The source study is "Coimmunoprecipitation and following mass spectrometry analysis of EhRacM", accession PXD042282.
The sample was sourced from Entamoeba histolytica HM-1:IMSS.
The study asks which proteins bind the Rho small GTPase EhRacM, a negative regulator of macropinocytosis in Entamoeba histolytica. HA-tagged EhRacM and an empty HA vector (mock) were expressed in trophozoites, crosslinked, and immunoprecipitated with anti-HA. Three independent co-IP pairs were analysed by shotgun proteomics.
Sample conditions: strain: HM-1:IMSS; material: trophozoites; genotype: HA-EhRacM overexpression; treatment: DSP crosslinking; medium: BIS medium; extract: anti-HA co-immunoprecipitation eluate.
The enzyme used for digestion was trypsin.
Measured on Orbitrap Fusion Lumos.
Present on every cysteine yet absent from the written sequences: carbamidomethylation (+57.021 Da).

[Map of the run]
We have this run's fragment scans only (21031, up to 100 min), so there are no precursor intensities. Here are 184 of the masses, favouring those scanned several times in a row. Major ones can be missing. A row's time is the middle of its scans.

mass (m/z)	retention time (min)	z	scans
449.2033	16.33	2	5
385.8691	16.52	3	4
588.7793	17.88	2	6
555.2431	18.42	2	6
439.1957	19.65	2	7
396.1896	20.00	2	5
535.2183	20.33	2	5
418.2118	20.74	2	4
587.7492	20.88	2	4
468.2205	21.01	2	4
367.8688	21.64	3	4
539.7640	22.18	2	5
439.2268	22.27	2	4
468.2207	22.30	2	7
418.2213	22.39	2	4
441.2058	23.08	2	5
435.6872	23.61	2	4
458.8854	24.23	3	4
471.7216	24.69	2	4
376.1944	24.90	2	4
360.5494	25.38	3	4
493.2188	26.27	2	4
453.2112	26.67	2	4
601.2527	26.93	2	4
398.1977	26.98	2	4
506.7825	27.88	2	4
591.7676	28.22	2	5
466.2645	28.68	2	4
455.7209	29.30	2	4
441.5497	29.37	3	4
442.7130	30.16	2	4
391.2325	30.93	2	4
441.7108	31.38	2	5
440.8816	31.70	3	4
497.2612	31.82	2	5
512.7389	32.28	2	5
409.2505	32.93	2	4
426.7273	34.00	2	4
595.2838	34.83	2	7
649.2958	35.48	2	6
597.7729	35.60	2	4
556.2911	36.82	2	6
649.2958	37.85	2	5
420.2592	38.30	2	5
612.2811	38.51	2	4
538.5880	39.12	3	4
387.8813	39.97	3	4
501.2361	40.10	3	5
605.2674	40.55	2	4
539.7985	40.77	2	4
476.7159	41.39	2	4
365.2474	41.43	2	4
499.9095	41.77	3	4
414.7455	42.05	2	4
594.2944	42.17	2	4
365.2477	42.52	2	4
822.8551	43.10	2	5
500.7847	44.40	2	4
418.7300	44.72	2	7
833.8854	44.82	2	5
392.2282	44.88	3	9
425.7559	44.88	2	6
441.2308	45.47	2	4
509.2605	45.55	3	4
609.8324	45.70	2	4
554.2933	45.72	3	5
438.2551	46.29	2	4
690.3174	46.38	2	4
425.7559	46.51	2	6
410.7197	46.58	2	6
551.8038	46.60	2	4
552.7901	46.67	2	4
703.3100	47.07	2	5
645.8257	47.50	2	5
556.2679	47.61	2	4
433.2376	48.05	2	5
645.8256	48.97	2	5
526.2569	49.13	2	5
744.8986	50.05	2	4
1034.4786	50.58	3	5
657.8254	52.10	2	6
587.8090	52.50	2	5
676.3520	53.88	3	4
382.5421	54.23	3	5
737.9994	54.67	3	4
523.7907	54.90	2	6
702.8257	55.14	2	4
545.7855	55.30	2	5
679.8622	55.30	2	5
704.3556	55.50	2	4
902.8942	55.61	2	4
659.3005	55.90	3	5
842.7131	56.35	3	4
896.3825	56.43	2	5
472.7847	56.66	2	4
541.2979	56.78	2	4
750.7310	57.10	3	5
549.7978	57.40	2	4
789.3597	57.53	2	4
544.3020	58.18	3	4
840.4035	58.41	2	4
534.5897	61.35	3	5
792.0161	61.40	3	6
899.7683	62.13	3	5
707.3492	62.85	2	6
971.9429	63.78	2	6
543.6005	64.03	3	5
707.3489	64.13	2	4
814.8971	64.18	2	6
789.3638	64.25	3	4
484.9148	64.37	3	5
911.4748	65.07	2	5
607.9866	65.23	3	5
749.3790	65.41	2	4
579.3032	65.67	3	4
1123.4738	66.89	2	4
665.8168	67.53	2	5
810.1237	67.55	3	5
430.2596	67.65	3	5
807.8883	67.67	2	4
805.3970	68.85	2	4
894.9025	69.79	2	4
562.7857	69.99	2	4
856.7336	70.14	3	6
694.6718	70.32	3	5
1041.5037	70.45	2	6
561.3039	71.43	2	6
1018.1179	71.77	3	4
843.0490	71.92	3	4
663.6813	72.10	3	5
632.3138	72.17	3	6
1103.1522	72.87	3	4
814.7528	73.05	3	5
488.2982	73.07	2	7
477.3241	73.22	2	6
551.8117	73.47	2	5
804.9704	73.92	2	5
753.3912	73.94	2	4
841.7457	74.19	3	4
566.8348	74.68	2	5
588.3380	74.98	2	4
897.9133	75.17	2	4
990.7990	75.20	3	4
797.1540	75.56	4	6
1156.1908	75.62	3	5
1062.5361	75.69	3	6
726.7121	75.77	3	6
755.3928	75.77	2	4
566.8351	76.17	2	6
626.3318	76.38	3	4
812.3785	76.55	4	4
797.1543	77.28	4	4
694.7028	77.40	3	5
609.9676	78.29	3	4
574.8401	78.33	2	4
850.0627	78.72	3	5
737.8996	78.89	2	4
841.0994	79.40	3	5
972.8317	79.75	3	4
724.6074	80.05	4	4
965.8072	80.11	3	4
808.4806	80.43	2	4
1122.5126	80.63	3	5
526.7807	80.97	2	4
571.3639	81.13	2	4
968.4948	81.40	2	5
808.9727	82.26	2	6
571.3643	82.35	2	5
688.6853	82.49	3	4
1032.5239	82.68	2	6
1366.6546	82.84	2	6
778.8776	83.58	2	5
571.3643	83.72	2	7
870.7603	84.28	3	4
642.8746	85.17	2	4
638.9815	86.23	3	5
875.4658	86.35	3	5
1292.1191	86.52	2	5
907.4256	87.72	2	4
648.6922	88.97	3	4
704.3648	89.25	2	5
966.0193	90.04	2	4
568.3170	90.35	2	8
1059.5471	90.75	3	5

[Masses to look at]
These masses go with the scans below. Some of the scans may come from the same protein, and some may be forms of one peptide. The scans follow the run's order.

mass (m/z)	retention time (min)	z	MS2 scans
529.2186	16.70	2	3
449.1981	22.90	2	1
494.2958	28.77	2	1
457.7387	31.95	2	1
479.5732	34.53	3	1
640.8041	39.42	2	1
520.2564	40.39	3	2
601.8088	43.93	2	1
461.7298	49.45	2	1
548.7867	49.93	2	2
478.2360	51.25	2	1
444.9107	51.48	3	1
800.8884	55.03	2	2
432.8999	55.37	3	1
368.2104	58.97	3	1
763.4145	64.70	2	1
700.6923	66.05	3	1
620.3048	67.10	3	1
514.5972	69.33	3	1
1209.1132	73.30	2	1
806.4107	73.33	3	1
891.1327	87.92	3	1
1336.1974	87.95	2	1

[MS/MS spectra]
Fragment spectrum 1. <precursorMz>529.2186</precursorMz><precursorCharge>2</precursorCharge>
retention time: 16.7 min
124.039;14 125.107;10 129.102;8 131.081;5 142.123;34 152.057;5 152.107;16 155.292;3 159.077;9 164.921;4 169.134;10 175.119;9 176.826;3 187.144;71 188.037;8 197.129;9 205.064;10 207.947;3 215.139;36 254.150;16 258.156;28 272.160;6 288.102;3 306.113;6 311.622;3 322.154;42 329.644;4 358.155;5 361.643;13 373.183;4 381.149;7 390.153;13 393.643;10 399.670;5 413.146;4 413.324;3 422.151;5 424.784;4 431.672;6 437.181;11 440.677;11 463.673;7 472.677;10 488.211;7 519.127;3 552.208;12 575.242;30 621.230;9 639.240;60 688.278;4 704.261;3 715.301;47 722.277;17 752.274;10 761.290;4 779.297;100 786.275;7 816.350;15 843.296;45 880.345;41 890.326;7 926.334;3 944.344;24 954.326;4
Interpretation: LTGM[Oxidation]SDDM[Oxidation]R
Chance of being right: 99%
From: PIWI, putative (EHI_125650, C4LVV2)
Peaks accounted for:
- y1, 175.119
- y2, 322.154
- y3, 437.181
- y4, 552.208
- y5, 639.240
- y6, 786.275
- y6²⁺, 393.643
- y7, 843.296
- y7²⁺, 422.151
- y8, 944.344
- y8²⁺, 472.677
- b2, 215.139
- b3, 272.160
- y2-CH4SO, 258.156
- y3-CH4SO, 373.183
- y4-CH4SO, 488.211
- y5-CH4SO, 575.242
- y5-H2O, 621.230
- y6-CH4SO, 722.277
- y6-CH4SO²⁺, 361.643
- y7-CH4SO, 779.297
- y7-CH4SO²⁺, 390.153
- y7-H2O²⁺, 413.146
- y8-CH4SO, 880.345
- y8-H2O, 926.334
- y8-CH4SO²⁺, 440.677
- y8-H2O²⁺, 463.673
- b2-H2O, 197.129
- b3-H2O, 254.150
- a2, 187.144
- int. TG-CO, 131.081
- int. TG, 159.077
- int. GM[Oxidation], 205.064
- int. TGM[Oxidation]-H2O, 288.102
- int. TGM[Oxidation], 306.113

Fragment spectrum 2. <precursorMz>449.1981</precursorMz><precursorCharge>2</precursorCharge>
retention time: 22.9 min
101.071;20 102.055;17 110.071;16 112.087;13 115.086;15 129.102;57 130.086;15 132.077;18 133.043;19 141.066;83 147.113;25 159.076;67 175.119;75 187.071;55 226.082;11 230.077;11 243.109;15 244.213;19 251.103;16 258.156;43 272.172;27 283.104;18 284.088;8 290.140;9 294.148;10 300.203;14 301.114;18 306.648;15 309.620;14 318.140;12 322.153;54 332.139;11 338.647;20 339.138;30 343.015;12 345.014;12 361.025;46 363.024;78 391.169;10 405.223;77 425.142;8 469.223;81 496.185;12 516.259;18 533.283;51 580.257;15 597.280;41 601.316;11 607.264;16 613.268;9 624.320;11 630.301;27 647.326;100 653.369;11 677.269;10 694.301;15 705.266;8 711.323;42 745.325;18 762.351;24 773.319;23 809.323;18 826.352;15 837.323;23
Interpretation: ADNQFM[Oxidation]R
Chance of being right: 99%
From: PIWI, putative (EHI_125650, C4LVV2)
Peaks accounted for:
- y1, 175.119
- y2, 322.153
- y3, 469.223
- y4, 597.280
- y5, 711.323
- y6, 826.352
- b2, 187.071
- b3, 301.114
- y2-CH4SO, 258.156
- y3-CH4SO, 405.223
- y4-CH4SO, 533.283
- y4-NH3, 580.257
- y5-CH4SO, 647.326
- y5-NH3, 694.301
- y6-CH4SO, 762.351
- y6-NH3, 809.323
- b3-H2O, 283.104
- b3-NH3, 284.088
- b6-H2O, 705.266
- a2, 159.076
- immonium Q, 101.071
- immonium R-NH3, 112.087

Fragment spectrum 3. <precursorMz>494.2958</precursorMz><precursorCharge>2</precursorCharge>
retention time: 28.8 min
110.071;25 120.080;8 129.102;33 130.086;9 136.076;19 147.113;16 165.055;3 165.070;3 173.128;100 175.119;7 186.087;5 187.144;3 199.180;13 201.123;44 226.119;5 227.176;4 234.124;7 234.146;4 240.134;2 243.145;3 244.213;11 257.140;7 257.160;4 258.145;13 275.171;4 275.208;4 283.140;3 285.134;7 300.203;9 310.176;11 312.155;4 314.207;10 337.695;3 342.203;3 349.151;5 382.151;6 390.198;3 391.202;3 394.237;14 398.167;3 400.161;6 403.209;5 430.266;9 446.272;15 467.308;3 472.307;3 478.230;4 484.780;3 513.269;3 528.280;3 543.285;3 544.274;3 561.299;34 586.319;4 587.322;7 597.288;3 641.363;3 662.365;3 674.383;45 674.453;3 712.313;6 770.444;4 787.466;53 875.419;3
Interpretation: SIIIDGNKK
Chance of being right: 99%
From: PIWI, putative (EHI_125650, C4LVV2)
Peaks accounted for:
- y1, 147.113
- y2, 275.208
- y4, 446.272
- y5, 561.299
- y6, 674.383
- y6²⁺, 337.695
- y7, 787.466
- y7²⁺, 394.237
- b2, 201.123
- b3, 314.207
- y1-H2O, 129.102
- y1-NH3, 130.086
- y5-H2O, 543.285
- y5-NH3, 544.274
- y7-NH3, 770.444
- a2, 173.128
- int. II-CO, 199.180
- int. II, 227.176
- int. NK, 243.145
- int. IID, 342.203

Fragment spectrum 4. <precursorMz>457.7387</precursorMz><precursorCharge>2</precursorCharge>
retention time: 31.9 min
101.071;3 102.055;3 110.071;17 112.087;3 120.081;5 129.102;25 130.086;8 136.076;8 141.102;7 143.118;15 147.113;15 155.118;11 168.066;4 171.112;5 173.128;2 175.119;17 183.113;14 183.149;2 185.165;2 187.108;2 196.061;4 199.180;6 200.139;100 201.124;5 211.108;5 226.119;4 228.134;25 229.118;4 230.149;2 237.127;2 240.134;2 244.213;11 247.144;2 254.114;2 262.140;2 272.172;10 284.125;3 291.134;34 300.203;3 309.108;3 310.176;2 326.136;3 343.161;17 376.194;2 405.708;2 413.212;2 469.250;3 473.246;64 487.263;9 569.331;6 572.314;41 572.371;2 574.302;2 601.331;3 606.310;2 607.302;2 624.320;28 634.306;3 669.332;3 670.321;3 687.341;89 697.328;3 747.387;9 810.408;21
Interpretation: NIDVPSNR
Chance of being right: 99%
From: PIWI, putative (EHI_125650, C4LVV2)
Peaks accounted for:
- y1, 175.119
- y3, 376.194
- y4, 473.246
- y4²⁺, 237.127
- y5, 572.314
- y6, 687.341
- b2, 228.134
- b3, 343.161
- y6-H2O, 669.332
- y6-NH3, 670.321
- b2-NH3, 211.108
- b3-NH3, 326.136
- a2, 200.139
- int. ID-CO, 201.124
- int. ID, 229.118
- immonium R-NH3, 112.087

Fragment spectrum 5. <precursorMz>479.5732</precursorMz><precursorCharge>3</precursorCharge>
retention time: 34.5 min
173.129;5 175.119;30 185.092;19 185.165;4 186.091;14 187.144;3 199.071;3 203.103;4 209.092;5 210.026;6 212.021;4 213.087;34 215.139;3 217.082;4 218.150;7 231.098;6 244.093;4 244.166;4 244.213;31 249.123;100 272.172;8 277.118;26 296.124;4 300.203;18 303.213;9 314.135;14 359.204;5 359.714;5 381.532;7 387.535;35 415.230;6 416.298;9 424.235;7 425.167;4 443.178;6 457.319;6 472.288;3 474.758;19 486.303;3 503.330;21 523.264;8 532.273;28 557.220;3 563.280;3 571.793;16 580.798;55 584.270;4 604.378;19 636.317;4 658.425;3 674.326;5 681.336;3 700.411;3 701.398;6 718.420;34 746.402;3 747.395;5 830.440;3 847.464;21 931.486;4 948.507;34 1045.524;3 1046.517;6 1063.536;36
Interpretation: FEPDTENTSLKR
Chance of being right: 99%
From: PIWI, putative (EHI_125650, C4LVV2)
Peaks accounted for:
- y1, 175.119
- y2, 303.213
- y3, 416.298
- y4, 503.330
- y5, 604.378
- y6, 718.420
- y6²⁺, 359.714
- y7, 847.464
- y7²⁺, 424.235
- y8, 948.507
- y8²⁺, 474.758
- y9, 1063.536
- y9²⁺, 532.273
- y10²⁺, 580.798
- y10³⁺, 387.535
- b2, 277.118
- y4-NH3, 486.303
- y6-H2O, 700.411
- y6-NH3, 701.398
- y7-NH3, 830.440
- y7-H2O²⁺, 415.230
- y8-NH3, 931.486
- y9-H2O, 1045.524
- y9-NH3, 1046.517
- y9-H2O²⁺, 523.264
- y10-H2O²⁺, 571.793
- y11-H2O²⁺, 636.317
- a2, 249.123
- int. PD-CO, 185.092
- int. DT-H2O, 199.071
- int. TE-CO, 203.103
- int. PD, 213.087
- int. DT, 217.082
- int. TE, 231.098
- int. EN, 244.093
- int. PDT-H2O, 296.124
- int. PDT, 314.135
- int. EPDT, 443.178
- int. PDTEN, 557.220

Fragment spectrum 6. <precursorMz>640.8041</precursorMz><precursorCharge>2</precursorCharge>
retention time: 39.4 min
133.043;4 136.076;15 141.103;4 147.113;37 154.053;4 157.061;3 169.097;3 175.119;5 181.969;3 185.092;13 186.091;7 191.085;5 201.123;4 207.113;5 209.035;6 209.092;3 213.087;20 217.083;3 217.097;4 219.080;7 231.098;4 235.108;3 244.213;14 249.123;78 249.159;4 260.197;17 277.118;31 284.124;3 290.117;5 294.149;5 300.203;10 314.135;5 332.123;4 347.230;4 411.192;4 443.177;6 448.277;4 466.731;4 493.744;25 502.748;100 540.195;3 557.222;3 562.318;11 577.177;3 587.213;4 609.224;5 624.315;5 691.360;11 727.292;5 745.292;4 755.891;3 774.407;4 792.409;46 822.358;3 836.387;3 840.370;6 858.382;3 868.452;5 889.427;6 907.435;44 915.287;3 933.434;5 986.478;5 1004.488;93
Relative to scan 5, this peptide measures about 156.10 Da lighter. Shared peaks include scan 5's b2. Moved by the same mass: that scan's y2 to 147.113 (y1 here), y3 to 260.197 (y2 here), y4 to 347.230 (y3 here), y5 to 448.277 (y4 here), y6 to 562.318 (y5 here).
Interpretation: FEPDTENTSLK
Chance of being right: 99%
From: PIWI, putative (EHI_125650, C4LVV2)
Peaks accounted for:
- y1, 147.113
- y2, 260.197
- y3, 347.230
- y4, 448.277
- y5, 562.318
- y6, 691.360
- y7, 792.409
- y8, 907.435
- y9, 1004.488
- y9²⁺, 502.748
- b2, 277.118
- y7-H2O, 774.407
- y8-H2O, 889.427
- y9-H2O, 986.478
- y9-H2O²⁺, 493.744
- a2, 249.123
- int. PD-CO, 185.092
- int. SL, 201.123
- int. PD, 213.087
- int. DT, 217.083
- int. TE, 231.098
- int. PDT, 314.135
- int. EPDT, 443.177
- int. PDTEN, 557.222

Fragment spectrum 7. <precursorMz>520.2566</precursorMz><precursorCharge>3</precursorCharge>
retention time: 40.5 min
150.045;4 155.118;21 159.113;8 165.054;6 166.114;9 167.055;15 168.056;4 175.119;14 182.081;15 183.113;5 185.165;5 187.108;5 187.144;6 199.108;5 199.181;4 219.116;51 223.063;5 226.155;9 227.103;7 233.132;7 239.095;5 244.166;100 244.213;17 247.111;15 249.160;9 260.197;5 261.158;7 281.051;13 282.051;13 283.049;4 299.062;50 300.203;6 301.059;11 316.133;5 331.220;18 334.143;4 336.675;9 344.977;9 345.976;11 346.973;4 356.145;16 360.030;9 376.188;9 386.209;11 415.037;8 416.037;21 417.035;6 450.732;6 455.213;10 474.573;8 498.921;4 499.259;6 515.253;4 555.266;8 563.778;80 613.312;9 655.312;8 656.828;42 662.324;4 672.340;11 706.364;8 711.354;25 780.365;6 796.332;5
Interpretation: M[Oxidation]VSVPEEVPEDRR
Chance of being right: 99%
From: PIWI, putative (EHI_125650, C4LVV2)
Peaks accounted for:
- y1, 175.119
- y2, 331.220
- y2²⁺, 166.114
- y5, 672.340
- y5²⁺, 336.675
- y6²⁺, 386.209
- y7²⁺, 450.732
- y8²⁺, 515.253
- y9²⁺, 563.778
- y10²⁺, 613.312
- y11²⁺, 656.828
- y12²⁺, 706.364
- b2, 247.111
- b3, 334.143
- y5-NH3, 655.312
- y9-NH3²⁺, 555.266
- b2-CH4SO, 183.113
- b3-H2O, 316.133
- a2, 219.116
- precursor-CH4SO³⁺, 498.921
- int. PEE, 356.145
- int. VPEE, 455.213
- precursor-CH4SO³⁺ 13C, 499.259

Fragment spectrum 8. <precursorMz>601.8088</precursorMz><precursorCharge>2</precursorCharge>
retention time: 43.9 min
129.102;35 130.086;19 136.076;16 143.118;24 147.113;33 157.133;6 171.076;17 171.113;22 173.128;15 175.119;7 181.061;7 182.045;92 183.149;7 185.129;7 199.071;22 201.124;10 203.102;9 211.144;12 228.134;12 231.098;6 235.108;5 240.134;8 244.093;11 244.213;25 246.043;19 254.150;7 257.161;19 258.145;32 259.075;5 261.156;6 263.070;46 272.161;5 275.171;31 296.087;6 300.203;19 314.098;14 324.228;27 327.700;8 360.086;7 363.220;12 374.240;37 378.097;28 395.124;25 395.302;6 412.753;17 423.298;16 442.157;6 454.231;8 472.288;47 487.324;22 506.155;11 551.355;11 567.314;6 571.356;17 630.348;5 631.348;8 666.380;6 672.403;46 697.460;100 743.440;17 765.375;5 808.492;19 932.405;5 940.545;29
Interpretation: DM[Oxidation]DQPLLVQK
Chance of being right: 99%
From: PIWI, putative (EHI_125650, C4LVV2)
Peaks accounted for:
- y1, 147.113
- y2, 275.171
- y3, 374.240
- y4, 487.324
- y6, 697.460
- y8, 940.545
- b2, 263.070
- b3, 378.097
- b4, 506.155
- y1-H2O, 129.102
- y1-NH3, 130.086
- y2-H2O, 257.161
- y2-NH3, 258.145
- y7-NH3, 808.492
- b2-CH4SO, 199.071
- b3-CH4SO, 314.098
- b3-H2O, 360.086
- b4-CH4SO, 442.157
- b7-CH4SO, 765.375
- int. PLL, 324.228
- int. PLLV, 423.298
- int. DQPL, 454.231
- int. PLLVQ, 551.355

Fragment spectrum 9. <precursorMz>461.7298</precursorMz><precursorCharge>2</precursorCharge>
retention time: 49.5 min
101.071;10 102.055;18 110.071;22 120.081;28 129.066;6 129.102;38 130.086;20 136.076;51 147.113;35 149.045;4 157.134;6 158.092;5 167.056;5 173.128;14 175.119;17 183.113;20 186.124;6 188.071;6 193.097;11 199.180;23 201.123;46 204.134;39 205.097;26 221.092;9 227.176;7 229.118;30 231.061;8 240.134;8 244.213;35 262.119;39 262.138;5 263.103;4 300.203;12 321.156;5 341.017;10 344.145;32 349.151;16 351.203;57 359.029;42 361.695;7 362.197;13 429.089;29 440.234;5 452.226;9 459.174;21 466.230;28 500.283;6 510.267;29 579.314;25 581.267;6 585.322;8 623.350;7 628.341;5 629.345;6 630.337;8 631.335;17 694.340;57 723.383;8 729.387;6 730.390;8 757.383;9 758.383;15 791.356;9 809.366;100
Interpretation: IDDIDFGK
Chance of being right: 99%
From: PIWI, putative (EHI_125650, C4LVV2)
Peaks accounted for:
- y1, 147.113
- y2, 204.134
- y3, 351.203
- y4, 466.230
- y5, 579.314
- y6, 694.340
- y7, 809.366
- b2, 229.118
- b3, 344.145
- y1-H2O, 129.102
- y1-NH3, 130.086
- y2-H2O, 186.124
- y7-H2O, 791.356
- a2, 201.123
- int. FG, 205.097
- int. DD, 231.061
- int. DF, 263.103
- int. DDID, 459.174
- immonium F, 120.081

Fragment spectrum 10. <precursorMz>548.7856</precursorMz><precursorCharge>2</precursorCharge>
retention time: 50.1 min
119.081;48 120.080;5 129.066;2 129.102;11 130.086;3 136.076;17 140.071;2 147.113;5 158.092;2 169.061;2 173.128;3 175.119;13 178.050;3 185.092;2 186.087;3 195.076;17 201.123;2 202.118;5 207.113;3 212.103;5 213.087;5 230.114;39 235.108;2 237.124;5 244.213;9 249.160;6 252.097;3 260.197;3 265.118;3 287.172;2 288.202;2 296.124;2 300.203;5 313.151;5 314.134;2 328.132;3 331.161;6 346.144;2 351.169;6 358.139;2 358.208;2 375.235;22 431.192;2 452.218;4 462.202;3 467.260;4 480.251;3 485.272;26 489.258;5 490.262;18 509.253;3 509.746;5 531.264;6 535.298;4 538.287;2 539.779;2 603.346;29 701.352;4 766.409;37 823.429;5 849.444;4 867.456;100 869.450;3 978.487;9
Interpretation: TQTYLDSIR
Chance of being right: 99%
From: PIWI, putative (EHI_125650, C4LVV2)
Peaks accounted for:
- y1, 175.119
- y2, 288.202
- y3, 375.235
- y4, 490.262
- y5, 603.346
- y6, 766.409
- y7, 867.456
- b2, 230.114
- b3, 331.161
- y1-NH3, 158.092
- y3-NH3, 358.208
- y4-NH3²⁺, 237.124
- y7-H2O, 849.444
- y8-NH3, 978.487
- y8-H2O²⁺, 489.258
- b2-H2O, 212.103
- b2-NH3, 213.087
- b3-H2O, 313.151
- b3-NH3, 314.134
- a2, 202.118
- precursor-H2O²⁺, 539.779
- int. SI-CO, 173.128
- int. SI, 201.123
- int. TY, 265.118
- immonium Y, 136.076

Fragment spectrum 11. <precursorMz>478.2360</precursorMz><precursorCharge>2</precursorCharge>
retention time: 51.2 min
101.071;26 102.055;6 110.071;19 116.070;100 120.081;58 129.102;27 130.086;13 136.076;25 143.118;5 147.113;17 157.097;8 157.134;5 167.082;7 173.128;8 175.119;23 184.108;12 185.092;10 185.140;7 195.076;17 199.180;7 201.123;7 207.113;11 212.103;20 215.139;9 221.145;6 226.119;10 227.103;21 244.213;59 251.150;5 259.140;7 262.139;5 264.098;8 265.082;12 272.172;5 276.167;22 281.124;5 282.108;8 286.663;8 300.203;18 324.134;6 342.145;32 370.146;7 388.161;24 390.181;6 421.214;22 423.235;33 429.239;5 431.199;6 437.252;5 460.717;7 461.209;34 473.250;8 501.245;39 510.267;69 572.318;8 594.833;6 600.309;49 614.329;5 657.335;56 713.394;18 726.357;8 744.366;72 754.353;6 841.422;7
Interpretation: NPSFSFTR
Chance of being right: 99%
From: PIWI, putative (EHI_125650, C4LVV2)
Peaks accounted for:
- y1, 175.119
- y2, 276.167
- y3, 423.235
- y4, 510.267
- y5, 657.335
- y6, 744.366
- y7, 841.422
- y7²⁺, 421.214
- b2, 212.103
- y2-NH3, 259.140
- y6-H2O, 726.357
- b2-NH3, 195.076
- b3-H2O, 281.124
- b3-NH3, 282.108
- a2, 184.108
- immonium F, 120.081
Further peaks fit a co-eluting peptide: YSHLVIQP (2+), giving y1 116.070, b3 388.161, b4 501.245, b5 600.309, b6 713.394

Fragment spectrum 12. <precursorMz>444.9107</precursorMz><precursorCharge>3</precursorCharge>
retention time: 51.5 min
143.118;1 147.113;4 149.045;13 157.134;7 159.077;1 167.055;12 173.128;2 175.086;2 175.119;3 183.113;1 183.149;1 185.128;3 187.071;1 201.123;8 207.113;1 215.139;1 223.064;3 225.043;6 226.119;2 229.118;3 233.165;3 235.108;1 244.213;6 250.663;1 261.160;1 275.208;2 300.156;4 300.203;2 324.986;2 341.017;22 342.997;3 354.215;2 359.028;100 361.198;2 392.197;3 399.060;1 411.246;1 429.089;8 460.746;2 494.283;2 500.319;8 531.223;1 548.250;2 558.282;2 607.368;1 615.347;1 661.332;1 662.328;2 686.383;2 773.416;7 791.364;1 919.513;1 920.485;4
Interpretation: LADLFSADPQKK
Chance of being right: 99%
From: PIWI, putative (EHI_125650, C4LVV2)
Peaks accounted for:
- y1, 147.113
- y2, 275.208
- y4, 500.319
- y4²⁺, 250.663
- y5, 615.347
- y6, 686.383
- y7, 773.416
- y8, 920.485
- y8²⁺, 460.746
- b2, 185.128
- b3, 300.156
- a2, 157.134

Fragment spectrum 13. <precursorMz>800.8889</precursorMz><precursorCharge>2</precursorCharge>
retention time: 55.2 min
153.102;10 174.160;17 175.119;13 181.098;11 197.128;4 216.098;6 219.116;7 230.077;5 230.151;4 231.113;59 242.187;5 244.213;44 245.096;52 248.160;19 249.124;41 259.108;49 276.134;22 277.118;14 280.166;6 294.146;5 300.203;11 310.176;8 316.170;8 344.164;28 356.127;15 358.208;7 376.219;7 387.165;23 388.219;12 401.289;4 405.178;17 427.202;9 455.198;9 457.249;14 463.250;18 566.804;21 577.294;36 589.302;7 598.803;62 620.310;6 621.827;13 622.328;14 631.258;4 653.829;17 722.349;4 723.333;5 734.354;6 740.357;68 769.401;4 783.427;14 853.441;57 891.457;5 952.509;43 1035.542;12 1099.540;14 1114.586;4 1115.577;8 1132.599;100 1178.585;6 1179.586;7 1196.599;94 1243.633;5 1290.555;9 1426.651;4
Interpretation: EFQPM[Oxidation]VLYNSQTK
Chance of being right: 99%
From: PIWI, putative (EHI_125650, C4LVV2)
Peaks accounted for:
- y2, 248.160
- y3, 376.219
- y4, 463.250
- y5, 577.294
- y6, 740.357
- y7, 853.441
- y8, 952.509
- y9, 1099.540
- y10, 1196.599
- y10²⁺, 598.803
- b2, 277.118
- b3, 405.178
- y2-H2O, 230.151
- y3-H2O, 358.208
- y6-H2O, 722.349
- y6-NH3, 723.333
- y9-CH4SO, 1035.542
- y10-CH4SO, 1132.599
- y10-H2O, 1178.585
- y10-CH4SO²⁺, 566.804
- y11-H2O²⁺, 653.829
- b2-H2O, 259.108
- b3-H2O, 387.165
- b5-H2O, 631.258
- a2, 249.124
- int. SQ, 216.098
- int. PM[Oxidation], 245.096
- int. FQ, 276.134
- int. PM[Oxidation]V, 344.164
- int. PM[Oxidation]VL, 457.249
- int. PM[Oxidation]VLY, 620.310
- int. PM[Oxidation]VLYN, 734.354
- y10-H2O 13C, 1179.586

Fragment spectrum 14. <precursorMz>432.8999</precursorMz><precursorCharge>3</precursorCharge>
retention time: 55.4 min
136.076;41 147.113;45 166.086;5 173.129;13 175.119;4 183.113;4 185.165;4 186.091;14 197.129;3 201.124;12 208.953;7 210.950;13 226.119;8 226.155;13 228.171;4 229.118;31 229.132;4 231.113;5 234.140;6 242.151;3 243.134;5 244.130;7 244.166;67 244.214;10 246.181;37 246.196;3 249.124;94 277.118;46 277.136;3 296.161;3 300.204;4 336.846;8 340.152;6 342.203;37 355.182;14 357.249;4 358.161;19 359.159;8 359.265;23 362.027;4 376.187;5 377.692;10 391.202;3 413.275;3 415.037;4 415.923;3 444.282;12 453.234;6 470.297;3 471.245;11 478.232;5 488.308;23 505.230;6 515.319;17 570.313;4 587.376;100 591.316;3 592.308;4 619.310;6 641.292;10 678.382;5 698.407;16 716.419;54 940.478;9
Interpretation: IDKDFYASLPK
Chance of being right: 99%
From: PIWI, putative (EHI_125650, C4LVV2)
Peaks accounted for:
- y1, 147.113
- y2, 244.166
- y3, 357.249
- y4, 444.282
- y5, 515.319
- y6, 678.382
- y8, 940.478
- y10²⁺, 592.308
- b2, 229.118
- b5, 619.310
- y2-H2O, 226.155
- a2, 201.124
- a5, 591.316
- int. DKD, 359.159
- immonium Y, 136.076
Further peaks fit a co-eluting peptide: FEVEIVK (2+), giving y2 246.181, b2 277.118, y3 359.265, b3 376.187, y4 488.308, b4 505.230, y5 587.376, y6 716.419

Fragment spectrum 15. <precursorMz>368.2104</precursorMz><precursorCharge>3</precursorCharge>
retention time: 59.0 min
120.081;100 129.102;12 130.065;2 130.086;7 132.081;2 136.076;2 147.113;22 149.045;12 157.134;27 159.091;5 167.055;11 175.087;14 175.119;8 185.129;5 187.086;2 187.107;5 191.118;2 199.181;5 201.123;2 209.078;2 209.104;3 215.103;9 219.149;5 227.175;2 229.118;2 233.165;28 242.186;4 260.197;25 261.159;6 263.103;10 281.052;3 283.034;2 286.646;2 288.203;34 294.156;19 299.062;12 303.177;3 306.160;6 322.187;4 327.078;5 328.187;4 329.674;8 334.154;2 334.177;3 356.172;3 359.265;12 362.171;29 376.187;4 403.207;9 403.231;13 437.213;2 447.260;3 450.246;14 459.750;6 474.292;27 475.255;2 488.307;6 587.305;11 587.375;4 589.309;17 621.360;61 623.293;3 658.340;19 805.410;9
Interpretation: ALLFAHFQR
Chance of being right: 99%
From: PIWI, putative (EHI_125650, C4LVV2)
Peaks accounted for:
- y1, 175.119
- y2, 303.177
- y3, 450.246
- y4, 587.305
- y4²⁺, 294.156
- y5, 658.340
- y5²⁺, 329.674
- y6, 805.410
- y6²⁺, 403.207
- y7²⁺, 459.750
- b2, 185.129
- a2, 157.134
- int. FAH, 356.172
- immonium F, 120.081

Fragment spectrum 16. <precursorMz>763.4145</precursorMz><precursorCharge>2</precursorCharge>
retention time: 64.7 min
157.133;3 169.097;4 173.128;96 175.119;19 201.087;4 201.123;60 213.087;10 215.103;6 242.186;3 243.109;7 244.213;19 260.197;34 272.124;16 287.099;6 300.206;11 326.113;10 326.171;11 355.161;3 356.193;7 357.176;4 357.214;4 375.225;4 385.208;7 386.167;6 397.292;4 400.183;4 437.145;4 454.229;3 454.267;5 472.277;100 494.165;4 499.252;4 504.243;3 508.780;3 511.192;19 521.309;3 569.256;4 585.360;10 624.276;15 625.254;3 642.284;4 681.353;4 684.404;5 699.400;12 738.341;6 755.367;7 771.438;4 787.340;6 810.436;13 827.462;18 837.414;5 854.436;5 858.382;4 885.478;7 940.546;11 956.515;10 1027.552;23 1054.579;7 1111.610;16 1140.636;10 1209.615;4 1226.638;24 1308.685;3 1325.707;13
Interpretation: SIVDGNIQNIPDLK
Chance of being right: 99%
From: PIWI, putative (EHI_125650, C4LVV2)
Peaks accounted for:
- y2, 260.197
- y3, 375.225
- y4, 472.277
- y5, 585.360
- y6, 699.400
- y7, 827.462
- y8, 940.546
- y10, 1111.610
- y11, 1226.638
- y12, 1325.707
- b2, 201.123
- y2-H2O, 242.186
- y3-H2O, 357.214
- y4-H2O, 454.267
- y7-NH3, 810.436
- y11-NH3, 1209.615
- y12-NH3, 1308.685
- b5-H2O, 454.229
- b6-NH3, 569.256
- b7-H2O, 681.353
- a2, 173.128
- int. PD, 213.087
- int. VD, 215.103
- int. QN, 243.109
- int. VDG, 272.124
- int. DGN, 287.099
- int. IPD, 326.171
- int. NIQ, 356.193
- int. IVDG, 385.208
- int. VDGN, 386.167
- int. DGNI, 400.183

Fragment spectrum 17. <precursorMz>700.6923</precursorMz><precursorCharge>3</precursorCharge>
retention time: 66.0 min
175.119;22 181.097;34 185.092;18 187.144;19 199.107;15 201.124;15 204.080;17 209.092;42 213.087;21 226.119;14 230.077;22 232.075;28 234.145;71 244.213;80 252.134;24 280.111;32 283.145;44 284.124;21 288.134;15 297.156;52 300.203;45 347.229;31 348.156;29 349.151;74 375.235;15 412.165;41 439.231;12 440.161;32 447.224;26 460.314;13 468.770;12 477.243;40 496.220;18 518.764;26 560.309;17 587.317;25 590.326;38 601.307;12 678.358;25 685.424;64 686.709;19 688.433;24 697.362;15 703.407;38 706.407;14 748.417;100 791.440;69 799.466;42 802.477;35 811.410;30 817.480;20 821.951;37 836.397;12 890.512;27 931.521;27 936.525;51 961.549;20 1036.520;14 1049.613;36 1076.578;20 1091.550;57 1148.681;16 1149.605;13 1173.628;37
Interpretation: EPACFPSYVLHNPQIISK
Chance of being right: 99%
From: PIWI, putative (EHI_125650, C4LVV2)
Peaks accounted for:
- y2, 234.145
- y3, 347.229
- y4, 460.314
- y6, 685.424
- y7, 799.466
- y8, 936.525
- y8²⁺, 468.770
- y9, 1049.613
- y10, 1148.681
- y13²⁺, 748.417
- y14²⁺, 821.951
- b2-H2O, 209.092
- b4-H2O, 440.161
- a2, 199.107
- int. PSY, 348.156
- int. PSYV, 447.224
- int. PSYVL, 560.309

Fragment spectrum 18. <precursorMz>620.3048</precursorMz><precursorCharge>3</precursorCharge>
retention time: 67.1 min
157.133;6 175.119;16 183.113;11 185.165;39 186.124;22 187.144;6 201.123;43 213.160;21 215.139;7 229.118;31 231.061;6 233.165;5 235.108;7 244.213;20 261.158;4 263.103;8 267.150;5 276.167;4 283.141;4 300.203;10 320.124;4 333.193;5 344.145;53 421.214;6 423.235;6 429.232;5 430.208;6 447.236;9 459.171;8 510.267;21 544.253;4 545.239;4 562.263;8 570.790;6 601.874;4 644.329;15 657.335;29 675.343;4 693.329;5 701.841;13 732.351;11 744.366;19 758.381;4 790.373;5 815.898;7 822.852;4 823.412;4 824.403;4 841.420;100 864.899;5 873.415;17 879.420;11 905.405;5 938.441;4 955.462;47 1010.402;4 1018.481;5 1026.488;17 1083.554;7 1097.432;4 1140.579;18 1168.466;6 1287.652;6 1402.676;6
Compared with scan 11, this peptide measures about 903.44 Da heavier. Recurring here: scan 11's y1, y2, y3, y4, y5, y6, y7 and y7²⁺.
Interpretation: IDDIDFGKNPSFSFTR
Chance of being right: 99%
From: PIWI, putative (EHI_125650, C4LVV2)
Peaks accounted for:
- y1, 175.119
- y2, 276.167
- y3, 423.235
- y4, 510.267
- y5, 657.335
- y6, 744.366
- y7, 841.420
- y7²⁺, 421.214
- y8, 955.462
- y9, 1083.554
- y10, 1140.579
- y10²⁺, 570.790
- y11, 1287.652
- y11²⁺, 644.329
- y12, 1402.676
- y12²⁺, 701.841
- y13²⁺, 758.381
- y14²⁺, 815.898
- y15²⁺, 873.415
- b2, 229.118
- b3, 344.145
- b9, 1018.481
- y7-H2O, 823.412
- y8-NH3, 938.441
- y12-NH3²⁺, 693.329
- y15-NH3²⁺, 864.899
- a2, 201.123
- int. GK, 186.124
- int. DD, 231.061
- int. SF, 235.108
- int. DF, 263.103
- int. DFG, 320.124
- int. FGK, 333.193
- int. FGKN, 447.236
- int. DDID, 459.171

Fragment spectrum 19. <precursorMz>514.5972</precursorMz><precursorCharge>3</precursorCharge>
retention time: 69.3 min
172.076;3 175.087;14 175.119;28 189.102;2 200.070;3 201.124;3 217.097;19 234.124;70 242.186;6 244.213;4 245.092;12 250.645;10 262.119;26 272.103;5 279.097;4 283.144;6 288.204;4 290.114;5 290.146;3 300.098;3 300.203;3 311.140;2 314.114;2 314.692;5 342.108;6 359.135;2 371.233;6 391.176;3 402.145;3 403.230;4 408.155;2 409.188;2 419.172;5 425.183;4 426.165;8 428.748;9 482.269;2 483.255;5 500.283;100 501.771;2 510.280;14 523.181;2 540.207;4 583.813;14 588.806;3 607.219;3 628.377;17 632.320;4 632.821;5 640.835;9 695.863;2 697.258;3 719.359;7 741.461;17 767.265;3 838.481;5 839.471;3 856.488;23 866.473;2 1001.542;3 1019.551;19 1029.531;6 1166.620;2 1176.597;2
Interpretation: NFNFYDLKPLDR
Chance of being right: 99%
From: PIWI, putative (EHI_125650, C4LVV2)
Peaks accounted for:
- y1, 175.119
- y2, 290.146
- y3, 403.230
- y4, 500.283
- y4²⁺, 250.645
- y5, 628.377
- y5²⁺, 314.692
- y6, 741.461
- y6²⁺, 371.233
- y7, 856.488
- y7²⁺, 428.748
- y8, 1019.551
- y8²⁺, 510.280
- y9, 1166.620
- y9²⁺, 583.813
- y10²⁺, 640.835
- b2, 262.119
- y4-H2O, 482.269
- y4-NH3, 483.255
- y7-H2O, 838.481
- y8-H2O, 1001.542
- y8-NH3²⁺, 501.771
- y10-NH3²⁺, 632.320
- b2-NH3, 245.092
- b3-NH3, 359.135
- a2, 234.124
- int. LK, 242.186
- int. YD, 279.097
- int. FY-CO, 283.144
- int. FY, 311.140
- int. FNF, 409.188
- int. NFY, 425.183
- int. FYD, 426.165
- int. NFYD, 540.207
- y10-NH3²⁺ 13C, 632.821

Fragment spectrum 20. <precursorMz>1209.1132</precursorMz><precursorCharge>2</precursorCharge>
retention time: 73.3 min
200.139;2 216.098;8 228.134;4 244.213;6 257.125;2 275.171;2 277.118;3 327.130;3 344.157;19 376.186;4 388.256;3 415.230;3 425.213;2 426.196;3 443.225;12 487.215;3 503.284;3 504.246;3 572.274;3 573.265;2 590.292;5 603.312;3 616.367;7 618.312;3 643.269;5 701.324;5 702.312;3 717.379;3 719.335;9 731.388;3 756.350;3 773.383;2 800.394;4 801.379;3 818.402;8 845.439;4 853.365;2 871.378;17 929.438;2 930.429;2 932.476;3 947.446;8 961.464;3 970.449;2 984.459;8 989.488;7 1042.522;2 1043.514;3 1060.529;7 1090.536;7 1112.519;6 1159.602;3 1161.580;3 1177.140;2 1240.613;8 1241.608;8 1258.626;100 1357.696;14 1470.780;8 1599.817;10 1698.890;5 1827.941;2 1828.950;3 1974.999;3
Interpretation: SQQVFEVELVPATGSNDLDIQK
Chance of being right: 99%
From: PIWI, putative (EHI_125650, C4LVV2)
Peaks accounted for:
- y2, 275.171
- y3, 388.256
- y4, 503.284
- y5, 616.367
- y6, 731.388
- y7, 845.439
- y8, 932.476
- y9, 989.488
- y10, 1090.536
- y11, 1161.580
- y12, 1258.626
- y13, 1357.696
- y14, 1470.780
- y15, 1599.817
- y16, 1698.890
- y17, 1827.941
- y18, 1974.999
- b2, 216.098
- b3, 344.157
- b4, 443.225
- b5, 590.292
- b6, 719.335
- b7, 818.402
- b8, 947.446
- b9, 1060.529
- b10, 1159.602
- y12-H2O, 1240.613
- y12-NH3, 1241.608
- b3-NH3, 327.130
- b4-H2O, 425.213
- b4-NH3, 426.196
- b5-NH3, 573.265
- b6-H2O, 701.324
- b6-NH3, 702.312
- b7-H2O, 800.394
- b7-NH3, 801.379
- b8-H2O, 929.438
- b8-NH3, 930.429
- b9-H2O, 1042.522
- b9-NH3, 1043.514
- a4, 415.230
- int. QV-CO, 200.139
- int. QV, 228.134
- int. QQ, 257.125
- int. FE, 277.118
- int. VFE, 376.186
- int. QVFE, 504.246
- y17 13C, 1828.950

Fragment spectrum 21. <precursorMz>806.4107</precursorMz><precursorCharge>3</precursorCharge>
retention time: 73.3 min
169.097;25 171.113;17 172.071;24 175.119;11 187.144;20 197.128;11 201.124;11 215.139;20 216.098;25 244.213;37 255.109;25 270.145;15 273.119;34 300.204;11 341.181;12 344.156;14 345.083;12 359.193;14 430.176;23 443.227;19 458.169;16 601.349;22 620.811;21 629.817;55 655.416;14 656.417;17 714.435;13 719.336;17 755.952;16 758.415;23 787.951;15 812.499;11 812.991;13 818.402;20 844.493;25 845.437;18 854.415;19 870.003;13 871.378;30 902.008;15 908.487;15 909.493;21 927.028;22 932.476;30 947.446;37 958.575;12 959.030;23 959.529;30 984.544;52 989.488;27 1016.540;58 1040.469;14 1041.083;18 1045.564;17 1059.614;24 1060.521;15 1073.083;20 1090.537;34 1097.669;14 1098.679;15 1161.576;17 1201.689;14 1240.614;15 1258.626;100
Same neutral mass as scan 20, at another charge and at about the same time. Recurring here: scan 20's b8, b9, y7, y8, y9, y10, y11 and y12.
Interpretation: SQQVFEVELVPATGSNDLDIQK
Chance of being right: 99%
From: PIWI, putative (EHI_125650, C4LVV2)
Peaks accounted for:
- y7, 845.437
- y8, 932.476
- y9, 989.488
- y10, 1090.537
- y11, 1161.576
- y12, 1258.626
- y12²⁺, 629.817
- b2, 216.098
- b3, 344.156
- b4, 443.227
- b6, 719.336
- b7, 818.402
- b8, 947.446
- b9, 1060.521
- y12-H2O, 1240.614
- y12-H2O²⁺, 620.811
- int. PAT, 270.145

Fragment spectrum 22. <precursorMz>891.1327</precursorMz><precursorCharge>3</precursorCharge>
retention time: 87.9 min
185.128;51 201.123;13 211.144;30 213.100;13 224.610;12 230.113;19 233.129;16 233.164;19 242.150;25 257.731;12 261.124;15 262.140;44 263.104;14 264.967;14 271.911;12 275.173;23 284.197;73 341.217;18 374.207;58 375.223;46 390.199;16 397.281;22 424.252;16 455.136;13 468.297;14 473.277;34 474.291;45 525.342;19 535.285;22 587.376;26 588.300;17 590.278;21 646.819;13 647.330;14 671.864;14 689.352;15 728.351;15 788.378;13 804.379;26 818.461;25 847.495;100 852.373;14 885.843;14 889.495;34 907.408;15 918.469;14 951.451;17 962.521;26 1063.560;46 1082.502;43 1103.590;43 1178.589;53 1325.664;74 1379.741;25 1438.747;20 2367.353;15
Interpretation: LAVLQGFSSTTQIFDTDPYLVIDK
Chance of being right: 99%
From: PIWI, putative (EHI_125650, C4LVV2)
Peaks accounted for:
- y2, 262.140
- y3, 375.223
- y4, 474.291
- y5, 587.376
- y7, 847.495
- y7²⁺, 424.252
- y8, 962.521
- y9, 1063.560
- y10, 1178.589
- y11, 1325.664
- y12, 1438.747
- b2, 185.128
- b3, 284.197
- b4, 397.281
- b5, 525.342
- int. TQ, 230.113
- int. PY-CO, 233.129
- int. LQ, 242.150
- int. PY, 261.124
- int. FD, 263.104
- int. VLQ, 341.217
- int. PYL, 374.207
- int. PYLV, 473.277

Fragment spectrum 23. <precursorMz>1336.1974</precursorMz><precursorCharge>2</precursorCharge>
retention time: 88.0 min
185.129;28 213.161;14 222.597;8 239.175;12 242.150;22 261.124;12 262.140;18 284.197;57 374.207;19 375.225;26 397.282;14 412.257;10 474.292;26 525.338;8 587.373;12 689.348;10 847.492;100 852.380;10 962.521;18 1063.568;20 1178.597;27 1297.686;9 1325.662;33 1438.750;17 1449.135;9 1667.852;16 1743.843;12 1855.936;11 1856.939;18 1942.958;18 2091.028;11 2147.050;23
Same neutral mass as scan 22, at another charge and at about the same time. Recurring here: scan 22's y4, y5, y7, y8, y9, y10, y11 and y12.
Interpretation: LAVLQGFSSTTQIFDTDPYLVIDK
Chance of being right: 99%
From: PIWI, putative (EHI_125650, C4LVV2)
Peaks accounted for:
- y2, 262.140
- y3, 375.225
- y4, 474.292
- y5, 587.373
- y7, 847.492
- y8, 962.521
- y9, 1063.568
- y10, 1178.597
- y11, 1325.662
- y12, 1438.750
- y14, 1667.852
- y16, 1855.936
- y17, 1942.958
- y19, 2147.050
- b2, 185.129
- b3, 284.197
- b4, 397.282
- b5, 525.338
- int. VL, 213.161
- int. LQ, 242.150
- int. PY, 261.124
- int. PYL, 374.207
- int. AVLQ, 412.257
- y16 13C, 1856.939

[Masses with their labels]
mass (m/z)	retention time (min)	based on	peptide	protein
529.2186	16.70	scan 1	LTGM[Oxidation]SDDM[Oxidation]R	PIWI, putative (C4LVV2)
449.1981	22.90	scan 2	ADNQFM[Oxidation]R	PIWI, putative (C4LVV2)
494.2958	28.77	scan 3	SIIIDGNKK	PIWI, putative (C4LVV2)
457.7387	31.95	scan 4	NIDVPSNR	PIWI, putative (C4LVV2)
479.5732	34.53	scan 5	FEPDTENTSLKR	PIWI, putative (C4LVV2)
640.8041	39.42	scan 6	FEPDTENTSLK	PIWI, putative (C4LVV2)
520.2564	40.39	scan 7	M[Oxidation]VSVPEEVPEDRR	PIWI, putative (C4LVV2)
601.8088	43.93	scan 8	DM[Oxidation]DQPLLVQK	PIWI, putative (C4LVV2)
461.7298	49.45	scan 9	IDDIDFGK	PIWI, putative (C4LVV2)
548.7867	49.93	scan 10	TQTYLDSIR	PIWI, putative (C4LVV2)
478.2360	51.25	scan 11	NPSFSFTR	PIWI, putative (C4LVV2)
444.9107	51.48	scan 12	LADLFSADPQKK	PIWI, putative (C4LVV2)
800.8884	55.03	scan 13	EFQPM[Oxidation]VLYNSQTK	PIWI, putative (C4LVV2)
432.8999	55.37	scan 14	IDKDFYASLPK	PIWI, putative (C4LVV2)
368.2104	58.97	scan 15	ALLFAHFQR	PIWI, putative (C4LVV2)
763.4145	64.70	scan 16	SIVDGNIQNIPDLK	PIWI, putative (C4LVV2)
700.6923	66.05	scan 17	EPACFPSYVLHNPQIISK	PIWI, putative (C4LVV2)
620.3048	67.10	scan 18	IDDIDFGKNPSFSFTR	PIWI, putative (C4LVV2)
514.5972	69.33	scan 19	NFNFYDLKPLDR	PIWI, putative (C4LVV2)
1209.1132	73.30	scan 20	SQQVFEVELVPATGSNDLDIQK	PIWI, putative (C4LVV2)
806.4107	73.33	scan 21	SQQVFEVELVPATGSNDLDIQK	PIWI, putative (C4LVV2)
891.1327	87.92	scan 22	LAVLQGFSSTTQIFDTDPYLVIDK	PIWI, putative (C4LVV2)
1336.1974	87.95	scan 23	LAVLQGFSSTTQIFDTDPYLVIDK	PIWI, putative (C4LVV2)

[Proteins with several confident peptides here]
- Scans 1, 2, 3, 4, 5, 6, 7, 8, 9, 10, 11, 12, 13, 14, 15, 16, 17, 18, 19, 20, 21, 22 and 23: 21 peptides of PIWI, putative (EHI_125650, C4LVV2). These scans cover residues 23-33, 67-87, 95-107, 115-136, 143-151, 176-199, 206-214, 224-236, 241-256, 278-287, 312-327, 329-340, 346-359, 368-385, 388-395 and 403-414 of its 937 residues.